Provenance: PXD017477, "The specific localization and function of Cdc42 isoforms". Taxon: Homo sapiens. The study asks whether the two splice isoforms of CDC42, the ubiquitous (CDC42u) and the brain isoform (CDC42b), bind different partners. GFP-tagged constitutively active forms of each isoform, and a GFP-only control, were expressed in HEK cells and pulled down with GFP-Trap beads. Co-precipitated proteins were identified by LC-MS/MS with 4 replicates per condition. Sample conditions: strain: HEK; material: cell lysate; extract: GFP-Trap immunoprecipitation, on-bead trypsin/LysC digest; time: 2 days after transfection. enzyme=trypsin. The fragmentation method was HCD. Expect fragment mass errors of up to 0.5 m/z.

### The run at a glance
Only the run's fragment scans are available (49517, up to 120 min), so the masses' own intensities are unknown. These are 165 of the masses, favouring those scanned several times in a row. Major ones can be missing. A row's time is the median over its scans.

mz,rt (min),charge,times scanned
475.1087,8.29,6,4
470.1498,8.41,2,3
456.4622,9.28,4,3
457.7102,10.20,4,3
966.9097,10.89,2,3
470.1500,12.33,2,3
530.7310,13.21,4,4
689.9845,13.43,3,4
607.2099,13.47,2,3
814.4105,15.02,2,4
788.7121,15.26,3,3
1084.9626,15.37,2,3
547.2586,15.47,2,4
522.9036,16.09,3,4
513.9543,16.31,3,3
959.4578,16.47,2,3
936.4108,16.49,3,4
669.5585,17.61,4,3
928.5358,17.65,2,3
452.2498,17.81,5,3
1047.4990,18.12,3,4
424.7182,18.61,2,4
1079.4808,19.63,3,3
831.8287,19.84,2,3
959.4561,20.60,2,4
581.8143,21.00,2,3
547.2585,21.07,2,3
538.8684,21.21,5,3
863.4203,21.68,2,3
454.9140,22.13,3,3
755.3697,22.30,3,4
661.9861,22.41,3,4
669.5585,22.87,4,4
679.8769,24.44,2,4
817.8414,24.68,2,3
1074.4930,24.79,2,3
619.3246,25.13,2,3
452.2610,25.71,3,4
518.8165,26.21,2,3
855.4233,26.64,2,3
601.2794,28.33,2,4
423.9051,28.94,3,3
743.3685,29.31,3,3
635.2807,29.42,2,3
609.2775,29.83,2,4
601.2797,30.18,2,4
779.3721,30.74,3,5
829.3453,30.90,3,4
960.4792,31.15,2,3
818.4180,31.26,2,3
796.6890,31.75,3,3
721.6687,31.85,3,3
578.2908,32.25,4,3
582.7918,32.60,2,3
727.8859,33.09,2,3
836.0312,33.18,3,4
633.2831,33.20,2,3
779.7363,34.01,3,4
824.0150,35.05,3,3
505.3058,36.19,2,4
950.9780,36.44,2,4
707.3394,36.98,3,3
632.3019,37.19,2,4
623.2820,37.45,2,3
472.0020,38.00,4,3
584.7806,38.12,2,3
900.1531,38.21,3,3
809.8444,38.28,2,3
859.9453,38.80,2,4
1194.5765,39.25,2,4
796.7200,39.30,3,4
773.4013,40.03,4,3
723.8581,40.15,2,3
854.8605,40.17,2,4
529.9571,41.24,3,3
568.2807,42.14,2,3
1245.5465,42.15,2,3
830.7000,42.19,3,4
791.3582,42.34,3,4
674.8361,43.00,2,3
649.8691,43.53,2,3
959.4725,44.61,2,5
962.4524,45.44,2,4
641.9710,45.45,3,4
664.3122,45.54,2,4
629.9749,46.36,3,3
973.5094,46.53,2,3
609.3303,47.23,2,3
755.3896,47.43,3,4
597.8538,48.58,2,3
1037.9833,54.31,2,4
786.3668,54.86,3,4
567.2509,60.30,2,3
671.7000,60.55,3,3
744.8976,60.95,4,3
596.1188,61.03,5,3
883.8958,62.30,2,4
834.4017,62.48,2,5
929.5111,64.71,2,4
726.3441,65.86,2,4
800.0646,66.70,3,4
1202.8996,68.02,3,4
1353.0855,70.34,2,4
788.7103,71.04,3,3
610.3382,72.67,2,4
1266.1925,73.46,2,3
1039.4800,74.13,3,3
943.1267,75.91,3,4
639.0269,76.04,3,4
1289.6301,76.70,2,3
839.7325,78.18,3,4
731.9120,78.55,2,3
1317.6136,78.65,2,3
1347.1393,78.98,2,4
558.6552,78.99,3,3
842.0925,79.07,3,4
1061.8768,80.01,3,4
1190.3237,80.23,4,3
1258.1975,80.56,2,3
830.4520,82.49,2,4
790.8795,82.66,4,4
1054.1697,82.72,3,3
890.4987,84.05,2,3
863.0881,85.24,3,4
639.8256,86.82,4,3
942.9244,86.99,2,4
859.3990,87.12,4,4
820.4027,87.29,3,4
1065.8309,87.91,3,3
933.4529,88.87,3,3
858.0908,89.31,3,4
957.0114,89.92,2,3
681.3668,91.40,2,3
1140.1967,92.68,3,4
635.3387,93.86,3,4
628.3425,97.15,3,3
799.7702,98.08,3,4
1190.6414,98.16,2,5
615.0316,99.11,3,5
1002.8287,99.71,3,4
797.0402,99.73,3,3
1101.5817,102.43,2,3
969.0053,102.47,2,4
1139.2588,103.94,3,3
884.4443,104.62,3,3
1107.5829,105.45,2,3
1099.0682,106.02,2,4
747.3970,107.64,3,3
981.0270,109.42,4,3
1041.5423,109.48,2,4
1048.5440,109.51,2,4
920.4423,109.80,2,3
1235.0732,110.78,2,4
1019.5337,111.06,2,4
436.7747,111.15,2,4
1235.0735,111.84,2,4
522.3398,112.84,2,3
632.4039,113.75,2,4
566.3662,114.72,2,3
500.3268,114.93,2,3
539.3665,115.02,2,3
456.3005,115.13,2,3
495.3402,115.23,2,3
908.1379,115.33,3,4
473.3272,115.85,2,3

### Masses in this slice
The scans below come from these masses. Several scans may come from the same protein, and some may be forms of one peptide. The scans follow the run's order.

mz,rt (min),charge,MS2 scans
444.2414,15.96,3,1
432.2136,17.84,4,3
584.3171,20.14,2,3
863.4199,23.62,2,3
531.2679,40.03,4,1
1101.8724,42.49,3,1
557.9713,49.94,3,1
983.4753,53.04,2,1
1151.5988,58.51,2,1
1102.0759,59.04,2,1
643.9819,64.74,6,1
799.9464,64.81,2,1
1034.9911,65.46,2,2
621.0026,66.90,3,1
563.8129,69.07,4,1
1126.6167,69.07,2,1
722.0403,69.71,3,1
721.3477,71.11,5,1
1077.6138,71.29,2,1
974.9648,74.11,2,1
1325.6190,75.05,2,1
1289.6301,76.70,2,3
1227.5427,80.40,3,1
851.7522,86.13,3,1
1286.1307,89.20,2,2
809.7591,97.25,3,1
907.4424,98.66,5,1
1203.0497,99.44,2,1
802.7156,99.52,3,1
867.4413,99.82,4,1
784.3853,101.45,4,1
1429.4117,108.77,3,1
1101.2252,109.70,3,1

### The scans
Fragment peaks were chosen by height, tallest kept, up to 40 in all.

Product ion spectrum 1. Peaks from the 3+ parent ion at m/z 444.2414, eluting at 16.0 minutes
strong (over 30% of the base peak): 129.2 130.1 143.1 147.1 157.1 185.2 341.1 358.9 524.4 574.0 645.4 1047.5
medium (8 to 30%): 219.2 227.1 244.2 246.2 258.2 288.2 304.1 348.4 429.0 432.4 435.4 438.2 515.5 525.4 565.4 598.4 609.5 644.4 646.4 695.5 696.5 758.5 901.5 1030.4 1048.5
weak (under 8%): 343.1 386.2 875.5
Best hit: LAVGDNNSKWVK
Est. probability: 99%
Source protein: Ras GTPase-activating-like protein IQGAP1 (IQGAP1, P46940)
Identified fragments:
129.2  y1-H2O
147.1  y1
157.1  a2
185.2  b2
246.2  y2
343.1  b7 2+
386.2  b8 2+
432.4  y3
515.5  y9-H2O 2+
524.4  y9 2+
574.0  y10 2+
609.5  y11 2+
875.5  y7
1047.5  y9
1048.5  y9 13C

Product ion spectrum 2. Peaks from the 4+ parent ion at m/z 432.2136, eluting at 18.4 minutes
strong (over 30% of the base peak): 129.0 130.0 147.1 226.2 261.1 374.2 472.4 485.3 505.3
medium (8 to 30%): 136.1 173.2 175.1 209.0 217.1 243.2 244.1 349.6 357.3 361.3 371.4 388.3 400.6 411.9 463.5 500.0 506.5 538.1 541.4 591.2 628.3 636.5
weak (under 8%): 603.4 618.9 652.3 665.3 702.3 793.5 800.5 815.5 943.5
Best hit: KNKEQLSDMM(+15.99)MINK
Est. probability: 70%
Alternatives: KNKEQLSDM(+15.99)MMINK 20%; KNKEQLSDMMM(+15.99)INK 10%
Same sequence; the site is what is uncertain.
Source protein: Ras GTPase-activating-like protein IQGAP1 (IQGAP1, P46940)
Identified fragments, taking the likeliest candidate:
129.0  y1-H2O
147.1  y1
226.2  b2-NH3
243.2  b2
244.1  y2-NH3
261.1  y2
357.3  y3-NH3
371.4  b3 or b6 2+
374.2  y3
463.5  b8-H2O 2+
472.4  b8 2+
500.0  b4
505.3  y4
506.5  y4 13C
538.1  b9 2+
628.3  b5
652.3  y5
943.5  b8

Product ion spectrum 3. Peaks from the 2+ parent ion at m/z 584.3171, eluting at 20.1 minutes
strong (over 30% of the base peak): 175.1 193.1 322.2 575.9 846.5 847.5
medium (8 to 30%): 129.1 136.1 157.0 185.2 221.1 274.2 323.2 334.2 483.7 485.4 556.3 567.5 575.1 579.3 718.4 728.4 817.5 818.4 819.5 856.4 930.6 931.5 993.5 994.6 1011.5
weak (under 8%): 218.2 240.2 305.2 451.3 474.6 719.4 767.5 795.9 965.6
Best hit: GYLVRQEFR
Est. probability: 99%
Source protein: Ras GTPase-activating-like protein IQGAP1 (IQGAP1, P46940)
Identified fragments:
136.1  Imm-Y
175.1  y1
193.1  a2
221.1  b2
305.2  y2-NH3
322.2  y2
334.2  b3
451.3  y3
474.6  y7 2+
579.3  y4
718.4  y5-NH3
719.4  y5-NH3 13C
817.5  y6-NH3
818.4  a7
846.5  b7
847.5  b7 13C
930.6  y7-NH3
931.5  y7-NH3 13C
965.6  a8
993.5  b8
994.6  b8 13C

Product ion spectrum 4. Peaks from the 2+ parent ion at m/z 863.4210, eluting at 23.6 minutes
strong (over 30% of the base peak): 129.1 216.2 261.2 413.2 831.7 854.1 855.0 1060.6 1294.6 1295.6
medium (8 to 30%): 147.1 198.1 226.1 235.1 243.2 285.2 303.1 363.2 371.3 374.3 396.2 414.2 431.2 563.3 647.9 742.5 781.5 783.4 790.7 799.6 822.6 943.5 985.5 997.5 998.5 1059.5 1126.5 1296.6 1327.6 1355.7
Best hit: KNKEQLSDMMM(+15.99)INK
Est. probability: 45%
Alternatives: KNKEQLSDMM(+15.99)MINK 30%; KNKEQLSDM(+15.99)MMINK 25%
Same sequence; the site is what is uncertain.
Source protein: Ras GTPase-activating-like protein IQGAP1 (IQGAP1, P46940)
Identified fragments, taking the likeliest candidate:
129.1  y1-H2O
147.1  y1
226.1  b2-NH3
243.2  b2
261.2  y2
371.3  b3
374.3  y3
742.5  y12 2+
783.4  y6
799.6  y13 2+
854.1  p-H2O 2+
943.5  b8
985.5  y8
1355.7  y11

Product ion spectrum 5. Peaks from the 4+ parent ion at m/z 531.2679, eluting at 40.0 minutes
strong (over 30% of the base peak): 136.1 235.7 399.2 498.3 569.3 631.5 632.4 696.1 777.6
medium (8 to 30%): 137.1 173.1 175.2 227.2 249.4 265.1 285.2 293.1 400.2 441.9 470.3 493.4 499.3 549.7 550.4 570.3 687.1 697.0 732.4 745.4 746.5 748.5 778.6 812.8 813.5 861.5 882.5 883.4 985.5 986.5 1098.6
Best hit: RQNVAYEYLCHLEEAKR
Est. probability: 90%
Source protein: Ras GTPase-activating-like protein IQGAP1 (IQGAP1, P46940)
Identified fragments:
136.1  Imm-Y
175.2  y1
285.2  b2
399.2  b3
400.2  b3 13C
441.9  y7 2+
470.3  a4
493.4  y8 2+
498.3  b4
499.3  b4 13C
549.7  y9 2+
569.3  b5 or b9 2+
631.5  y10 2+
632.4  y5
687.1  y11-H2O 2+
696.1  y11 2+
732.4  b6
745.4  y6
746.5  y6 13C
777.6  y12 2+
812.8  y13 2+
861.5  b7
882.5  y7
883.4  y7 13C
985.5  y8
986.5  y8 13C
1098.6  y9

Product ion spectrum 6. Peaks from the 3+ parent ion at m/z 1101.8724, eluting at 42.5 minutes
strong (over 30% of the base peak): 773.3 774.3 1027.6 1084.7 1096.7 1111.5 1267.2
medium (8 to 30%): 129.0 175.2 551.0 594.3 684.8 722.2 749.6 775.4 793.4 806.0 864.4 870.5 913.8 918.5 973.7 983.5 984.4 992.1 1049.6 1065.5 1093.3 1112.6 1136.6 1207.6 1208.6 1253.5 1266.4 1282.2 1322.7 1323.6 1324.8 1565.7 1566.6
Best hit: RQSGQTDPLQKEELQSGVDAANSAAQQYQR
Est. probability: 99%
Source protein: Ras GTPase-activating-like protein IQGAP1 (IQGAP1, P46940)
Identified fragments:
129.0  a1
175.2  y1
594.3  y4
684.8  b12 2+
749.6  b13 2+
773.3  b7
774.3  b7 13C
793.4  y6
806.0  b14 2+
864.4  y7
913.8  b16 2+
983.5  b9
984.4  b9 13C
1065.5  y9
1084.7  b20 2+
1096.7  y20 2+
1111.5  b10
1112.6  b10 13C
1136.6  y10
1207.6  y11
1208.6  y11 13C
1266.4  y23 2+
1322.7  y12
1565.7  y15
1566.6  y15 13C

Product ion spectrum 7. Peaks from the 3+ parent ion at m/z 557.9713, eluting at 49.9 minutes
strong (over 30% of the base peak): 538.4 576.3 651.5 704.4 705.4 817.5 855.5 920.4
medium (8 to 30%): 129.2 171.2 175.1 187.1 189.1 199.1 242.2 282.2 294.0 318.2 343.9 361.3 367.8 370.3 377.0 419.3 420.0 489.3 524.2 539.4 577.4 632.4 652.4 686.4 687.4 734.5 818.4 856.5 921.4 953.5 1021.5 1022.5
Best hit: KQIPAITCIQSQWR
Est. probability: 90%
Source protein: Ras GTPase-activating-like protein IQGAP1 (IQGAP1, P46940)
Identified fragments:
129.2  b2 2+
175.1  y1
361.3  y2
367.8  b7-H2O 2+
370.3  b3
377.0  b7 2+
419.3  b8-H2O 2+
489.3  y3
538.4  b5
539.4  b5 13C
576.3  y4
577.4  y4 13C
651.5  b6
652.4  b6 13C
686.4  y5-H2O
687.4  y5-NH3
704.4  y5
705.4  y5 13C
734.5  b7-H2O
817.5  y6
818.4  y6 13C
855.5  b8
856.5  b8 13C
920.4  y7
921.4  y7 13C
1021.5  y8
1022.5  y8 13C

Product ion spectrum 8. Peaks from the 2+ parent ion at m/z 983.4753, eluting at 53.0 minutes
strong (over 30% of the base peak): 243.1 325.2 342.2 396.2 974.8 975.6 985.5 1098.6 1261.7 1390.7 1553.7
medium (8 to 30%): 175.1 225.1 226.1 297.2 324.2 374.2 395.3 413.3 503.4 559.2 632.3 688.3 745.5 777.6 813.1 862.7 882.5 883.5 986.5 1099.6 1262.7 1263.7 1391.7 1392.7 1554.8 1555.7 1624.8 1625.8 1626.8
Against scan 5, the neutral mass is about 156.11 Da lighter. Shared peaks include scan 5's y1, y5, y6, y7, y8, y9, y12 2+ and y13 2+. Moved by the same mass: that scan's b3 to 243.1 (b2 here), b4 to 342.2 (b3 here).
Best hit: QNVAYEYLCHLEEAKR
Est. probability: 90%
Source protein: Ras GTPase-activating-like protein IQGAP1 (IQGAP1, P46940)
Identified fragments:
175.1  y1
225.1  b2-H2O
243.1  b2
324.2  b3-H2O
325.2  b3-NH3
342.2  b3
374.2  y3
395.3  b4-H2O
396.2  b4-NH3
413.3  b4
503.4  y4
559.2  b5-NH3
632.3  y5
688.3  b6-NH3
745.5  y6
777.6  y12 2+
813.1  y13 2+
862.7  y14 2+
882.5  y7
883.5  y7 13C
974.8  p-H2O 2+
985.5  y8
986.5  y8 13C
1098.6  y9
1099.6  y9 13C
1261.7  y10
1262.7  y10 13C
1390.7  y11
1391.7  y11 13C
1553.7  y12
1554.8  y12 13C
1624.8  y13
1625.8  y13 13C

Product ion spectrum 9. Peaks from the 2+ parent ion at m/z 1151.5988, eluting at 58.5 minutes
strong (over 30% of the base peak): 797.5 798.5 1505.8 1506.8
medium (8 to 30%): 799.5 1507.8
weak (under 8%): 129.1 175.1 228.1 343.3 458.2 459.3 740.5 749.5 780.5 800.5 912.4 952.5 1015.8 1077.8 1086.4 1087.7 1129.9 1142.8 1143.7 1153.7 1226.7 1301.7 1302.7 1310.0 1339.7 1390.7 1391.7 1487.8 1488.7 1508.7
Best hit: ARDDYKTLINAEDPPMVVVR
Est. probability: 90%
Source protein: Ras GTPase-activating-like protein IQGAP1 (IQGAP1, P46940)
Identified fragments:
175.1  y1
343.3  b3
458.2  b4
459.3  b4 13C
780.5  y7-NH3
797.5  y7
798.5  y7 13C
1142.8  p-H2O 2+
1390.7  b12
1391.7  b12 13C
1487.8  b13-H2O
1488.7  b13-NH3
1505.8  b13
1506.8  b13 13C

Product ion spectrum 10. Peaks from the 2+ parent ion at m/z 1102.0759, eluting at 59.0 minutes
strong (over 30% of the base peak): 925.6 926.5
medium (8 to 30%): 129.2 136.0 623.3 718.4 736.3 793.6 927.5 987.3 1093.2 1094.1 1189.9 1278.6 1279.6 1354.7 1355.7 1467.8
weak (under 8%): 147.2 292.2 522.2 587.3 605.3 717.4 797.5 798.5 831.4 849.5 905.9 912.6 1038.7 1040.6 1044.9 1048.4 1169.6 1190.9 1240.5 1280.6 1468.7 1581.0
Best hit: DDYKTLINAEDPPMVVVRK
Est. probability: 99%
Source protein: Ras GTPase-activating-like protein IQGAP1 (IQGAP1, P46940)
Identified fragments:
129.2  y1-H2O
136.0  Imm-Y
147.2  y1
522.2  b4
605.3  b5-H2O
623.3  b5
718.4  b6-H2O
736.3  b6
793.6  b14-H2O 2+
831.4  b7-H2O
849.5  b7
925.6  y8
926.5  y8 13C
987.3  y17 2+
1040.6  y9
1093.2  p-H2O 2+
1169.6  y10
1240.5  y11
1278.6  b11
1279.6  b11 13C
1354.7  y12
1355.7  y12 13C
1467.8  y13
1468.7  y13 13C
1581.0  y14

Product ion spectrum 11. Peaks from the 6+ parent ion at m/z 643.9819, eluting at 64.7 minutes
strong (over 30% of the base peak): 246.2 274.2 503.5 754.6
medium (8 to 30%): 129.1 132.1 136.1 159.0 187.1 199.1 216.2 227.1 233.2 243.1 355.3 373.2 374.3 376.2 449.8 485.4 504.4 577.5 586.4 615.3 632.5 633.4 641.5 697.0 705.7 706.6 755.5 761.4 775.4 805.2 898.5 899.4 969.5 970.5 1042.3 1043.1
Best hit: SWVNQMESQTGEASKLPYDVTPEQALAHEEVKTR
Est. probability: 90%
Source protein: Ras GTPase-activating-like protein IQGAP1 (IQGAP1, P46940)
Identified fragments:
136.1  Imm-Y
159.0  Imm-W
246.2  a2
274.2  b2
355.3  b3-H2O
373.2  b3
449.8  y7 2+
485.4  y8 2+ or y4-H2O
503.5  y4
504.4  y4 13C
577.5  y10 2+
615.3  b5
632.5  y5
754.6  y13 2+
761.4  y6
805.2  y14 2+
898.5  y7
899.4  y7 13C
969.5  y8
970.5  y8 13C
1042.3  y18 2+

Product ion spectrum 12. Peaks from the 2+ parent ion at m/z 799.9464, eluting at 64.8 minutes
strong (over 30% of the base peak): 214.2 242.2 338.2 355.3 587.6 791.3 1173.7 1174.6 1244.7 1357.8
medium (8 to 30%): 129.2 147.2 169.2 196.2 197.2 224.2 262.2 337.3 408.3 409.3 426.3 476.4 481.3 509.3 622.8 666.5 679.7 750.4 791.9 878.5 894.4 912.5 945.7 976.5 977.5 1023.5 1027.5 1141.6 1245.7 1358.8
Best hit: QILAPVVKEIMDDK
Est. probability: 99%
Source protein: Ras GTPase-activating-like protein IQGAP1 (IQGAP1, P46940)
Identified fragments:
129.2  y1-H2O
147.2  y1
214.2  a2
224.2  b2-H2O
242.2  b2
262.2  y2
337.3  b3-H2O
338.2  b3-NH3
355.3  b3
408.3  b4-H2O
426.3  b4
587.6  y10 2+
622.8  y11 2+
679.7  y12 2+
750.4  y6
791.3  p-H2O 2+
791.9  p-NH3 2+
878.5  y7
977.5  y8
1173.7  y10
1174.6  y10 13C
1244.7  y11
1245.7  y11 13C
1357.8  y12
1358.8  y12 13C

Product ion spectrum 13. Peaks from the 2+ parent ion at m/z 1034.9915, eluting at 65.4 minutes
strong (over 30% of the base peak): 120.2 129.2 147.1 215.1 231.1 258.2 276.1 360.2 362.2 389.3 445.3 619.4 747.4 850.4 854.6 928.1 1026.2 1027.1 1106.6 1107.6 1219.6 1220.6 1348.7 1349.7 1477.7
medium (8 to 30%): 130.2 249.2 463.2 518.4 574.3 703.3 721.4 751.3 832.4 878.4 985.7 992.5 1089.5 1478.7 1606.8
Best hit: VDFTEEEINNMKTELEK
Est. probability: 99%
Source protein: Ras GTPase-activating-like protein IQGAP1 (IQGAP1, P46940)
Identified fragments:
120.2  Imm-F
147.1  y1
215.1  b2
258.2  y2-H2O
276.1  y2
362.2  b3
389.3  y3
445.3  b4-H2O
463.2  b4
518.4  y4
574.3  b5-H2O
619.4  y5
703.3  b6-H2O
721.4  b6
747.4  y6
832.4  b7-H2O
850.4  b7
854.6  y14 2+
878.4  y7
928.1  y15 2+
985.7  y16 2+
992.5  y8
1026.2  p-H2O 2+
1089.5  y9-NH3
1106.6  y9
1107.6  y9 13C
1219.6  y10
1220.6  y10 13C
1348.7  y11
1349.7  y11 13C
1477.7  y12
1478.7  y12 13C
1606.8  y13

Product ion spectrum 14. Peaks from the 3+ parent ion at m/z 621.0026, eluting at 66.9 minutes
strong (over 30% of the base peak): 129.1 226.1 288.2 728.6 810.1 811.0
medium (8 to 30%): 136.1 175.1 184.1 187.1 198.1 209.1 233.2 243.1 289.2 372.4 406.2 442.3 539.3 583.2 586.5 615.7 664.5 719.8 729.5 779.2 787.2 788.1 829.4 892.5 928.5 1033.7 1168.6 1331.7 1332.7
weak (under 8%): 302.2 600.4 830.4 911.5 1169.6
Best hit: NKYQELINDIARDIR
Est. probability: 99%
Source protein: Ras GTPase-activating-like protein IQGAP1 (IQGAP1, P46940)
Identified fragments:
136.1  Imm-Y
175.1  y1
226.1  b2-NH3
243.1  b2
288.2  y2
372.4  y6 2+
406.2  b3
583.2  y14 3+
664.5  y11 2+
728.6  y12 2+
787.2  b13 2+
810.1  y13 2+

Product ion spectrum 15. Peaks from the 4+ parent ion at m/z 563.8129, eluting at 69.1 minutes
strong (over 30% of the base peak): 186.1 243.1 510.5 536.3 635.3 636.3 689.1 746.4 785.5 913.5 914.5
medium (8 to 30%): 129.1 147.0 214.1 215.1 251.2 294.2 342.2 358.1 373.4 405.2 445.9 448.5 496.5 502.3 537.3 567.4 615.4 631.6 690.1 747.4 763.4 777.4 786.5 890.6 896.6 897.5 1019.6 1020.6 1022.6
Best hit: LHEKGVLLEIEDLQVNQFK
Est. probability: 99%
Source protein: Ras GTPase-activating-like protein IQGAP1 (IQGAP1, P46940)
Identified fragments:
129.1  y1-H2O
147.0  y1
251.2  b2
294.2  y2
405.2  y3-NH3
445.9  b8 2+
496.5  y8 2+
510.5  b9 2+
536.3  y4
537.3  y4 13C
631.6  b11 2+
635.3  y5
636.3  y5 13C
689.1  b12 2+
746.4  y6-NH3
747.4  y6-NH3 13C
763.4  y6
777.4  b7
890.6  b8
1019.6  b9
1020.6  b9 13C

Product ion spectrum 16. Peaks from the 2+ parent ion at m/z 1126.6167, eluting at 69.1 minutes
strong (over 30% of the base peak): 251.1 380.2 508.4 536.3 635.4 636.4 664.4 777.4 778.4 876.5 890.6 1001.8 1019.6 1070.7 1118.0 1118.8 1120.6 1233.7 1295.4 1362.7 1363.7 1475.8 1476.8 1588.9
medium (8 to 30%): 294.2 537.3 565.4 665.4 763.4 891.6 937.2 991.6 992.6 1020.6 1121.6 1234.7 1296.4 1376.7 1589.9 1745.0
Same neutral mass as scan 15, at another charge and at about the same time. Shared peaks include scan 15's b2, b7, b8, b9, y2, y4, y5 and y6.
Best hit: LHEKGVLLEIEDLQVNQFK
Est. probability: 99%
Source protein: Ras GTPase-activating-like protein IQGAP1 (IQGAP1, P46940)
Identified fragments:
251.1  b2
294.2  y2
380.2  b3
508.4  b4
536.3  y4
565.4  b5
635.4  y5
636.4  a6
664.4  b6
665.4  b6 13C
763.4  y6
777.4  b7
778.4  b7 13C
876.5  y7
890.6  b8
891.6  b8 13C
937.2  y16 2+
991.6  y8
992.6  y17-H2O 2+
1001.8  y17 2+
1019.6  b9
1020.6  b9 13C
1118.0  p-H2O 2+
1120.6  y9
1121.6  y9 13C
1233.7  y10
1234.7  y10 13C
1362.7  y11
1363.7  y11 13C
1376.7  b12
1475.8  y12
1476.8  y12 13C
1588.9  y13
1589.9  y13 13C
1745.0  y15

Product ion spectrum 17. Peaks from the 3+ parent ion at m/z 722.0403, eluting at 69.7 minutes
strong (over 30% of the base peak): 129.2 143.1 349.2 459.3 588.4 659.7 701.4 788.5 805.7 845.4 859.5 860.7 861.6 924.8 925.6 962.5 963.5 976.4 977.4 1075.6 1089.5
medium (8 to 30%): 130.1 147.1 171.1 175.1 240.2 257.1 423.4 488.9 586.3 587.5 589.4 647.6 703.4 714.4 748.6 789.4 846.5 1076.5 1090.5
Best hit: GLQQQNSDWYLKQLLSDK
Est. probability: 90%
Source protein: Ras GTPase-activating-like protein IQGAP1 (IQGAP1, P46940)
Identified fragments:
129.2  y1-H2O
143.1  a2
147.1  y1
171.1  b2
175.1  y3 2+
349.2  y3
647.6  y10 2+
703.4  y6
748.6  y12 2+
805.7  y13 2+

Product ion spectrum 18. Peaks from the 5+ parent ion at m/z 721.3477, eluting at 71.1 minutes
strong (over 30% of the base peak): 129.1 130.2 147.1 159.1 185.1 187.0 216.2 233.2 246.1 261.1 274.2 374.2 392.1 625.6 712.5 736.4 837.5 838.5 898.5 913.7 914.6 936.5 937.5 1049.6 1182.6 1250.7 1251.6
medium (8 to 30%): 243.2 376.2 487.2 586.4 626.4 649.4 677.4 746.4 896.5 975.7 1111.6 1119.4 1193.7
Best hit: SWVNQMESQTGEASKLPYDVTPEQALAHEEVK picked at isotope +1
Est. probability: 85%
Alternatives: other 15%
Source protein: Ras GTPase-activating-like protein IQGAP1 (IQGAP1, P46940)
Identified fragments:
129.1  y1-H2O
147.1  y1
159.1  Imm-W
246.1  y2 or a2
274.2  b2
487.2  b4
712.5  y6
746.4  b6
896.5  y8
913.7  y16 2+
1250.7  y11
1251.6  y11 13C

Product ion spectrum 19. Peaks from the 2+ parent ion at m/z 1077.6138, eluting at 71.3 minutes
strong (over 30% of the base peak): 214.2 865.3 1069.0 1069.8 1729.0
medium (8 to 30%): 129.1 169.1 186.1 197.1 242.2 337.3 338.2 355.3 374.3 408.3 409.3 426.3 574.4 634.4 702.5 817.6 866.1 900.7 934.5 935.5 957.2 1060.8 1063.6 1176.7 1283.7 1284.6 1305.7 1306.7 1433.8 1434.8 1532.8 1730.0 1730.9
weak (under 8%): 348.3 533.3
Compared with scan 12, this peptide measures about 555.33 Da heavier. Shared peaks include scan 12's b2, b3 and b4. Moved by the same mass: scan 12's y1 to 702.5 (y6 here), y2 to 817.6 (y7 here), y6 to 1305.7 (y11 here), y7 to 1433.8 (y12 here), y8 to 1532.8 (y13 here).
Best hit: QILAPVVKEIMDDKSLNIK
Est. probability: 99%
Source protein: Ras GTPase-activating-like protein IQGAP1 (IQGAP1, P46940)
Identified fragments:
129.1  y1-H2O
214.2  a2
242.2  b2
337.3  b3-H2O
338.2  b3-NH3
355.3  b3
374.3  y3
408.3  b4-H2O
426.3  b4
574.4  y5
702.5  y6
817.6  y7
865.3  y15 2+
900.7  y16 2+
957.2  y17 2+
1063.6  y9
1069.0  p-H2O 2+
1176.7  y10
1305.7  y11
1306.7  y11 13C
1433.8  y12
1532.8  y13
1729.0  y15
1730.0  y15 13C

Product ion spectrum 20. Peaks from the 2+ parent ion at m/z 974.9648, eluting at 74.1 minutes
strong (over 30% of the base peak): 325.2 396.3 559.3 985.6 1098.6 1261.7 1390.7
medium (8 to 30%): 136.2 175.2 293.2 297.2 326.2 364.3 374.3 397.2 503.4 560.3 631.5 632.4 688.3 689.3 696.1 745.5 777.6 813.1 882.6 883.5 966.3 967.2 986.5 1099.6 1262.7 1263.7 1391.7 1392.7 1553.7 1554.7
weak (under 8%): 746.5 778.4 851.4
Compared with scan 8, this peptide measures about 17.02 Da lighter. Recurring here: scan 8's y7, y8, y9, y10, y11, y12, y12 2+ and y13 2+. Shifted by that mass: that scan's b3 to 325.2, b4 to 396.3.
Best hit: [-17.0265]-QNVAYEYLCHLEEAKR
Est. probability: 90%
Source protein: Ras GTPase-activating-like protein IQGAP1 (IQGAP1, P46940)
Identified fragments:
136.2  Imm-Y
175.2  y1
297.2  a3
325.2  b3
374.3  y3
396.3  b4
397.2  b4 13C
503.4  y4
559.3  b5
560.3  b5 13C
631.5  y10 2+
632.4  y5
688.3  b6
689.3  b6 13C
696.1  y11 2+
745.5  y6
746.5  y6 13C
777.6  y12 2+
813.1  y13 2+
851.4  b7
882.6  y7
883.5  y7 13C
966.3  p-H2O 2+
985.6  y8
986.5  y8 13C
1098.6  y9
1099.6  y9 13C
1261.7  y10
1262.7  y10 13C
1390.7  y11
1391.7  y11 13C
1553.7  y12
1554.7  y12 13C

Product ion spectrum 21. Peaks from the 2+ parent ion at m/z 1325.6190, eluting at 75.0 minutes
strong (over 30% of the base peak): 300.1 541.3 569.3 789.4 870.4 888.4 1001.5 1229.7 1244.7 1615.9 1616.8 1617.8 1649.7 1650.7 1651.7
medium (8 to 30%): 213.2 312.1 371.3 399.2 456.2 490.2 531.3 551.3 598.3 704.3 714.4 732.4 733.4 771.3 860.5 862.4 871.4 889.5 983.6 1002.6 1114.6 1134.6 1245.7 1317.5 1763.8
Best hit: SPDVGLYGVIPECGETYHSDLAEAK
Est. probability: 90%
Source protein: Ras GTPase-activating-like protein IQGAP1 (IQGAP1, P46940)
Identified fragments:
300.1  b3
371.3  a4
399.2  b4
456.2  b5
531.3  y5
541.3  a6
551.3  b6-H2O
569.3  b6
704.3  a7
714.4  b7-H2O
732.4  b7
733.4  y7
771.3  b8-H2O
789.4  b8
860.5  a9
870.4  y8
871.4  y8 13C
888.4  b9
889.5  b9 13C
983.6  b10-H2O
1001.5  b10
1002.6  b10 13C
1134.6  y10
1317.5  p-NH3 2+
1649.7  y15
1650.7  y15 13C
1763.8  b17-NH3

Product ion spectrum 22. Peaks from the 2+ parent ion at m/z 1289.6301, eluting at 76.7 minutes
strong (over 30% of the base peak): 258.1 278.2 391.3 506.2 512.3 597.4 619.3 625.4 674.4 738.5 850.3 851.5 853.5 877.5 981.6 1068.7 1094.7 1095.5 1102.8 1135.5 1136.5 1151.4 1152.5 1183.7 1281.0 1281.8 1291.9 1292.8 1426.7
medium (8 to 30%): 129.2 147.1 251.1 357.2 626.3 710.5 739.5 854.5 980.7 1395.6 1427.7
Best hit: KFVHLLDQSDQDFQEELDLMK
Est. probability: 99%
Source protein: Ras GTPase-activating-like protein IQGAP1 (IQGAP1, P46940)
Identified fragments:
129.2  y1-H2O
147.1  y1
278.2  y2
357.2  b3-H2O
391.3  y3
506.2  y4
512.3  b4
619.3  y5
625.4  b5
626.3  b5 13C
710.5  a6
738.5  b6
739.5  b6 13C
851.5  b14 2+
853.5  b7
854.5  b7 13C
877.5  y7
980.7  b16 2+
981.6  b8
1068.7  b9
1094.7  b18 2+
1102.8  y18 2+
1152.5  y9 or y19 2+
1183.7  b10
1281.0  p-H2O 2+
1395.6  y11
1426.7  b12
1427.7  b12 13C

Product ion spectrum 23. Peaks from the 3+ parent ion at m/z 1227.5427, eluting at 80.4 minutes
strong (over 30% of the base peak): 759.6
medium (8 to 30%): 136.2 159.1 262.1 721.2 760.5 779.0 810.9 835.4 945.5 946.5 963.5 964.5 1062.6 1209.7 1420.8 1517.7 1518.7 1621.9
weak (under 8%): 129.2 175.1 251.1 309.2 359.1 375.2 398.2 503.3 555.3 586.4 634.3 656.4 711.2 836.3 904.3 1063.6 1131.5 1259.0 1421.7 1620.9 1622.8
Best hit: GGYYYYHNLETQEGGWDEPPNFVQNSMQLSR picked at isotope +1
Est. probability: 30%
Alternatives: GGYYYYHNLETQEGGWDEPPN(+0.98)FVQNSMQLSR 25%; GGYYYYHNLETQ(+0.98)EGGWDEPPNFVQNSMQLSR 25%; other 20%
Source protein: Ras GTPase-activating-like protein IQGAP1 (IQGAP1, P46940), if the peptide is right
Identified fragments, taking the likeliest candidate:
136.2  Imm-Y
159.1  Imm-W
175.1  y1
262.1  y2
375.2  y3
503.3  y4
586.4  b5-H2O
634.3  y5
711.2  y12 2+
721.2  y6
759.6  y13 2+
835.4  y7
836.3  y7 13C
904.3  b7
945.5  y8-H2O
946.5  y8-NH3
963.5  y8
964.5  y8 13C
1062.6  y9
1063.6  y9 13C
1131.5  b9
1209.7  y10
1420.8  y12
1421.7  y12 13C
1517.7  y13
1518.7  y13 13C

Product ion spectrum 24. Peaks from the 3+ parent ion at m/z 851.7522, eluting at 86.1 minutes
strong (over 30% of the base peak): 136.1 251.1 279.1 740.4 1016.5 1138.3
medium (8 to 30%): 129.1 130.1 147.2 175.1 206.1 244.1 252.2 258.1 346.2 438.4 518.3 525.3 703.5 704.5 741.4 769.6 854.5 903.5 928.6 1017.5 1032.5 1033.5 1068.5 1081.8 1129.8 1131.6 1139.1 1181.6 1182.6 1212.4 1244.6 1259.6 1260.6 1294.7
Best hit: MFLGD(-18.01)NAHLSIINEYLSQSYQK
Est. probability: 45%
Alternatives: MFLGDNAHLS(-18.01)IINEYLSQSYQK 35%; other 20%
Same sequence; the site is what is uncertain.
Source protein: Ras GTPase-activating-like protein IQGAP1 (IQGAP1, P46940)
Identified fragments, taking the likeliest candidate:
129.1  y1-H2O
136.1  Imm-Y
147.2  y1
251.1  a2
258.1  y2-NH3
279.1  b2
438.4  y3
525.3  y4
740.4  y6
741.4  y6 13C
769.6  b14 2+
1016.5  y8
1068.5  b10
1081.8  y19 2+
1138.3  y20 2+
1181.6  b11
1259.6  y10
1260.6  y10 13C
1294.7  b12

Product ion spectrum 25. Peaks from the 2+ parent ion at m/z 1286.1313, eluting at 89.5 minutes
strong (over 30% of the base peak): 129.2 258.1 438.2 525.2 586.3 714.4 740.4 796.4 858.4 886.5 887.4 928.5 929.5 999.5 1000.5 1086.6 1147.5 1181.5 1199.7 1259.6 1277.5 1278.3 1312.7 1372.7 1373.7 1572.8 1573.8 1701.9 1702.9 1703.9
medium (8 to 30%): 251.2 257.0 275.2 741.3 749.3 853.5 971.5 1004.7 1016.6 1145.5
Best hit: MFLGDNAHLSIINEYLSQSYQK
Est. probability: 99%
Source protein: Ras GTPase-activating-like protein IQGAP1 (IQGAP1, P46940)
Identified fragments:
129.2  y1-H2O
251.2  a2
258.1  y2-NH3
275.2  y2
438.2  y3
525.2  y4
740.4  y6
741.3  y6 13C
749.3  b7
853.5  y7
886.5  b8
887.4  b8 13C
971.5  a9
999.5  b9
1000.5  b9 13C
1004.7  y17 2+
1016.6  y8
1086.6  b10
1145.5  y9
1147.5  y20 2+
1199.7  b11
1259.6  y10
1277.5  p-H2O 2+
1312.7  b12
1372.7  y11
1373.7  y11 13C
1572.8  y13
1573.8  y13 13C

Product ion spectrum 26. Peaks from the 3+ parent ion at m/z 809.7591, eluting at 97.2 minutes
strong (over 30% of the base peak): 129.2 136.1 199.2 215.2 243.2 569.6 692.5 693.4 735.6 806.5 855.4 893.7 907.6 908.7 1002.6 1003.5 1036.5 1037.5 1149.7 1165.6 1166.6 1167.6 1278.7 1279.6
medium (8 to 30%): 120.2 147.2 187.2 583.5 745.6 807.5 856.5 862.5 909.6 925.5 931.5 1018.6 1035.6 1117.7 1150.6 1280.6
Best hit: LEAYQHLFYLLQ(+0.98)TNPTYLAK
Est. probability: 50%
Alternatives: LEAYQHLFYLLQTN(+0.98)PTYLAK 35%; LEAYQ(+0.98)HLFYLLQTNPTYLAK 10%
Same sequence; the site is what is uncertain.
Source protein: Ras GTPase-activating-like protein IQGAP1 (IQGAP1, P46940)
Identified fragments, taking the likeliest candidate:
120.2  Imm-F
129.2  y1-H2O
136.1  Imm-Y
147.2  y1
215.2  a2
243.2  b2
583.5  b9 2+
692.5  y6
693.4  y6 13C
806.5  y7
807.5  y7 13C
855.4  b7
856.5  b7 13C
907.6  y8
1002.6  b8
1018.6  y9-H2O
1036.5  y9
1037.5  y9 13C
1149.7  y10
1150.6  y10 13C
1165.6  b9
1278.7  b10

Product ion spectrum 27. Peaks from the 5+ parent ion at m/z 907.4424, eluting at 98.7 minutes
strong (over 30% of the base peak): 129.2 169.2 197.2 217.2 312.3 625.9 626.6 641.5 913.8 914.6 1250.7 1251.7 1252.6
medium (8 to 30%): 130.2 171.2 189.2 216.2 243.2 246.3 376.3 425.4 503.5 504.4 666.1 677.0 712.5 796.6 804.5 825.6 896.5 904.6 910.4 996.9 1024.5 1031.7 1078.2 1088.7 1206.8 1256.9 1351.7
Best hit: TDPVDIYKSWVNQMESQTGEASKLPYDVTPEQALAHEEVK
Est. probability: 90%
Source protein: Ras GTPase-activating-like protein IQGAP1 (IQGAP1, P46940)
Identified fragments:
129.2  y1-H2O
189.2  a2
217.2  b2
246.3  y2
504.4  y4
625.9  y11 2+
641.5  y5 or b6
712.5  y6
804.5  b7
825.6  y7
896.5  y8
913.8  y16 2+
996.9  y27 3+
1250.7  y11
1251.7  y11 13C
1256.9  y23 2+
1351.7  y12

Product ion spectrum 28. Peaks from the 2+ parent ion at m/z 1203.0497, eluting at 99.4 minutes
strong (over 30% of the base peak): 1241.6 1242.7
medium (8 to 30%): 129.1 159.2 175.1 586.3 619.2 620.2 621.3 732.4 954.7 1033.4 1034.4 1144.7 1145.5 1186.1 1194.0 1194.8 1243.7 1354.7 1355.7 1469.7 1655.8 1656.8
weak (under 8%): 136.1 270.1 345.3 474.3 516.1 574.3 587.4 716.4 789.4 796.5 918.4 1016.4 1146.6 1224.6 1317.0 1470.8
Best hit: WM[+15.9949]EACLGEDLPPTTELEEGLR
Est. probability: 90%
Source protein: Ras GTPase-activating-like protein IQGAP1 (IQGAP1, P46940)
Identified fragments:
175.1  y1
270.1  y2-H2O
345.3  y3
474.3  y4
516.1  b4-H2O
586.3  y5-NH3
587.4  y5-NH3 13C
619.2  b5-H2O
621.3  y11 2+
716.4  y6
732.4  b6-H2O
789.4  b7-H2O
918.4  b8-H2O
1033.4  b9-H2O
1144.7  y10
1145.5  y10 13C
1194.0  p-H2O 2+
1194.8  p-NH3 2+
1224.6  y11-NH3
1241.6  y11
1242.7  y11 13C
1354.7  y12
1355.7  y12 13C
1469.7  y13
1470.8  y13 13C
1655.8  y15
1656.8  y15 13C

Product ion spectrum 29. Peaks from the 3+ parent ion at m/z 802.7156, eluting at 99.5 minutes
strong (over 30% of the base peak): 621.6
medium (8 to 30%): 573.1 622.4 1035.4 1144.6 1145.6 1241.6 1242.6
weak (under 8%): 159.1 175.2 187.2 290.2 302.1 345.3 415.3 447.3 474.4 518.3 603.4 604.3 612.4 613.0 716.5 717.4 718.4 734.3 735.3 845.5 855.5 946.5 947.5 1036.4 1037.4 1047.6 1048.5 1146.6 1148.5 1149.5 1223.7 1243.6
Best hit: WM[+15.9949]EACLGEDLPPTTELEEGLR picked at isotope +1
Est. probability: 90%
Source protein: Ras GTPase-activating-like protein IQGAP1 (IQGAP1, P46940)
Identified fragments:
175.2  y1
302.1  y5 2+
345.3  y3
474.4  y4
573.1  y10 2+
603.4  y5
612.4  y11-H2O 2+
621.6  y11 2+
716.5  y6
717.4  y6 13C
845.5  y7
946.5  y8
947.5  y8 13C
1047.6  y9
1048.5  y9 13C
1144.6  y10
1145.6  y10 13C
1223.7  y11-H2O
1241.6  y11
1242.6  y11 13C

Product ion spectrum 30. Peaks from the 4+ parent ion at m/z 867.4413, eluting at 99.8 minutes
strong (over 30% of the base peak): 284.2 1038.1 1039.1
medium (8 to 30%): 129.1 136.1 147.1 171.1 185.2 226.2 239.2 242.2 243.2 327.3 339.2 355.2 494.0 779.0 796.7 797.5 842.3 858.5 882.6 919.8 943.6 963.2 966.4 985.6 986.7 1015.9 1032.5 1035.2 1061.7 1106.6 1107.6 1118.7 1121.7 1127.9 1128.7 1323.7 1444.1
Best hit: LGLAPQIQDLYGKVDFTEEEINNMKTELEK picked at isotope +1
Est. probability: 55%
Alternatives: LGLAPQIQDLYGKVDFTEEEINN(+0.98)MKTELEK 10%; LGLAPQIQDLYGKVDFTEEEIN(+0.98)NMKTELEK 10%; other 25%
Source protein: Ras GTPase-activating-like protein IQGAP1 (IQGAP1, P46940), if the peptide is right
Identified fragments, taking the likeliest candidate:
129.1  y1-H2O
136.1  Imm-Y
147.1  y1
171.1  b2
284.2  b3
327.3  a4
355.2  b4
882.6  y22 3+
963.2  y24 3+
985.6  y16 2+
1035.2  y17 2+
1038.1  y26 3+
1061.7  y27 3+
1106.6  y9
1107.6  y9 13C
1127.9  y19 2+
1444.1  y24 2+

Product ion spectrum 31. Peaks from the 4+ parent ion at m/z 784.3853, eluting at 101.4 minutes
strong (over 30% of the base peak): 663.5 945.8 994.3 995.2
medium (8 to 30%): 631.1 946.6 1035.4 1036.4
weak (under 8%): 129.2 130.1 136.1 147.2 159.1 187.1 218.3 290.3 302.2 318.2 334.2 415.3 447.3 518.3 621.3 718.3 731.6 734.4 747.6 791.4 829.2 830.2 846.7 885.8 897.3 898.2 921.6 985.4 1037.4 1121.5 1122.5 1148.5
Best hit: WMEACLGEDLPPTTELEEGLRNGVYLAK
Est. probability: 90%
Source protein: Ras GTPase-activating-like protein IQGAP1 (IQGAP1, P46940)
Identified fragments:
129.2  y1-H2O
136.1  Imm-Y
147.2  y1
218.3  y2
290.3  a2
318.2  b2
447.3  b3
518.3  b4
621.3  b5
631.1  y17 3+
663.5  y18 3+
731.6  y13 2+
734.4  b6
791.4  b7
846.7  y15 2+
945.8  y17 2+
994.3  y18 2+
1035.4  b9
1036.4  b9 13C
1148.5  b10

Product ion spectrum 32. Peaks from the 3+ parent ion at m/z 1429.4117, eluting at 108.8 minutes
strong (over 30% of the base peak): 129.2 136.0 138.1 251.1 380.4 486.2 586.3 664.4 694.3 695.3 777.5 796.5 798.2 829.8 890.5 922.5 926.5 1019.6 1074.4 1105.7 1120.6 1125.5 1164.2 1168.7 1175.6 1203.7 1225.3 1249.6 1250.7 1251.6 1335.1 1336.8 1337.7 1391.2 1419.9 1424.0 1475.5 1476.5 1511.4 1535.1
Best hit: LHEKGVLLEIEDLQVNQFKNVIFEISPTEEVGDFEVK picked at isotope +1
Est. probability: 25%
Alternatives: LHEKGVLLEIEDLQVNQFKN(+0.98)VIFEISPTEEVGDFEVK 20%; LHEKGVLLEIEDLQVNQ(+0.98)FKNVIFEISPTEEVGDFEVK 15%; LHEKGVLLEIEDLQVN(+0.98)QFKNVIFEISPTEEVGDFEVK 15%; other 25%
Source protein: Ras GTPase-activating-like protein IQGAP1 (IQGAP1, P46940), if the peptide is right
Identified fragments, taking the likeliest candidate:
129.2  y1-H2O
251.1  b2
664.4  b6
694.3  y6
777.5  b7
890.5  b8 or y23 3+
922.5  y8
1019.6  b9
1164.2  y20 2+
1249.6  y11
1250.7  y11 13C
1335.1  y23 2+
1336.8  y12
1337.7  y12 13C
1475.5  b25 2+

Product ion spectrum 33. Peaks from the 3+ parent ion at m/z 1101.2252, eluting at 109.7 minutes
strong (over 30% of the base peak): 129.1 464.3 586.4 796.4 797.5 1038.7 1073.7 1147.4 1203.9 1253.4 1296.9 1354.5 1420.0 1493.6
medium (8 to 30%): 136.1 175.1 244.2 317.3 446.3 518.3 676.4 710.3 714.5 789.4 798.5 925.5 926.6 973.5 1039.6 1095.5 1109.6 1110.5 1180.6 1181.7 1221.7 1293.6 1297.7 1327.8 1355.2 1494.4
Best hit: STKFMDSVIFTLYNYASNQREEYLLLR
Est. probability: 90%
Source protein: Ras GTPase-activating-like protein IQGAP1 (IQGAP1, P46940)
Identified fragments:
136.1  Imm-Y
175.1  y1
317.3  b3
446.3  b4-H2O
464.3  b4
710.3  b6
789.4  y6-NH3
1038.7  y25 3+
1073.7  y17 2+
1095.5  p-H2O 3+
1147.4  y18 2+
1203.9  y19 2+
1253.4  y20 2+
1296.9  y21 2+
1354.5  y22 2+
1420.0  y23 2+
1493.6  y24 2+

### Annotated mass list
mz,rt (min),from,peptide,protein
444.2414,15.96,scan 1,LAVGDNNSKWVK,IQGAP1
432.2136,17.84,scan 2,KNKEQLSDMM(+15.99)MINK (site uncertain),IQGAP1
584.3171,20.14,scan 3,GYLVRQEFR,IQGAP1
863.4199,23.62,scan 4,KNKEQLSDMMM(+15.99)INK (site uncertain),IQGAP1
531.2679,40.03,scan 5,RQNVAYEYLCHLEEAKR,IQGAP1
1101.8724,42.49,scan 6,RQSGQTDPLQKEELQSGVDAANSAAQQYQR,IQGAP1
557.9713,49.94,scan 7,KQIPAITCIQSQWR,IQGAP1
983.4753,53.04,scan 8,QNVAYEYLCHLEEAKR,IQGAP1
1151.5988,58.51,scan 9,ARDDYKTLINAEDPPMVVVR,IQGAP1
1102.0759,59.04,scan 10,DDYKTLINAEDPPMVVVRK,IQGAP1
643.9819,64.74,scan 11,SWVNQMESQTGEASKLPYDVTPEQALAHEEVKTR,IQGAP1
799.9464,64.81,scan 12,QILAPVVKEIMDDK,IQGAP1
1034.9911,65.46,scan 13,VDFTEEEINNMKTELEK,IQGAP1
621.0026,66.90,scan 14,NKYQELINDIARDIR,IQGAP1
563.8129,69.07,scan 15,LHEKGVLLEIEDLQVNQFK,IQGAP1
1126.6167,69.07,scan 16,LHEKGVLLEIEDLQVNQFK,IQGAP1
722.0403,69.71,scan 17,GLQQQNSDWYLKQLLSDK,IQGAP1
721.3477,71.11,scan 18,SWVNQMESQTGEASKLPYDVTPEQALAHEEVK picked at isotope +1,IQGAP1
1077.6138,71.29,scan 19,QILAPVVKEIMDDKSLNIK,IQGAP1
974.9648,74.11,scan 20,[-17.0265]-QNVAYEYLCHLEEAKR,IQGAP1
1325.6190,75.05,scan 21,SPDVGLYGVIPECGETYHSDLAEAK,IQGAP1
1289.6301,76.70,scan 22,KFVHLLDQSDQDFQEELDLMK,IQGAP1
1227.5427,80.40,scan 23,GGYYYYHNLETQEGGWDEPPNFVQNSMQLSR picked at isotope +1 (only a guess),"IQGAP1, if the peptide is right"
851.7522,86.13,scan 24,MFLGD(-18.01)NAHLSIINEYLSQSYQK (site uncertain),IQGAP1
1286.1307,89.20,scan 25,MFLGDNAHLSIINEYLSQSYQK,IQGAP1
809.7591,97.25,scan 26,LEAYQHLFYLLQ(+0.98)TNPTYLAK (site uncertain),IQGAP1
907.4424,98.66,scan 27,TDPVDIYKSWVNQMESQTGEASKLPYDVTPEQALAHEEVK,IQGAP1
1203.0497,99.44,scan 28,WM[+15.9949]EACLGEDLPPTTELEEGLR,IQGAP1
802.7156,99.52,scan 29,WM[+15.9949]EACLGEDLPPTTELEEGLR picked at isotope +1,IQGAP1
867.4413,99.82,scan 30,LGLAPQIQDLYGKVDFTEEEINNMKTELEK picked at isotope +1 (uncertain),"IQGAP1, if the peptide is right"
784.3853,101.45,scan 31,WMEACLGEDLPPTTELEEGLRNGVYLAK,IQGAP1
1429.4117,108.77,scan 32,LHEKGVLLEIEDLQVNQFKNVIFEISPTEEVGDFEVK picked at isotope +1 (only a guess),"IQGAP1, if the peptide is right"
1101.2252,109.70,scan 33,STKFMDSVIFTLYNYASNQREEYLLLR,IQGAP1

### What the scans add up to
- Scans 1, 2, 3, 4, 5, 6, 7, 8, 9, 10, 11, 12, 13, 14, 15, 16, 17, 18, 19, 20, 21, 22, 24, 25, 26, 27, 28, 29, 31 and 33: 25 peptides of Ras GTPase-activating-like protein IQGAP1 (IQGAP1, P46940). These scans cover residues 36-80, 175-191, 337-354, 358-387, 648-672, 676-687, 758-766, 774-787, 851-891, 940-953, 969-988, 998-1024, 1070-1130, 1240-1261, 1476-1490 and 1568-1586 of its 1657 residues. Scans 23, 30 and 32 may belong here too.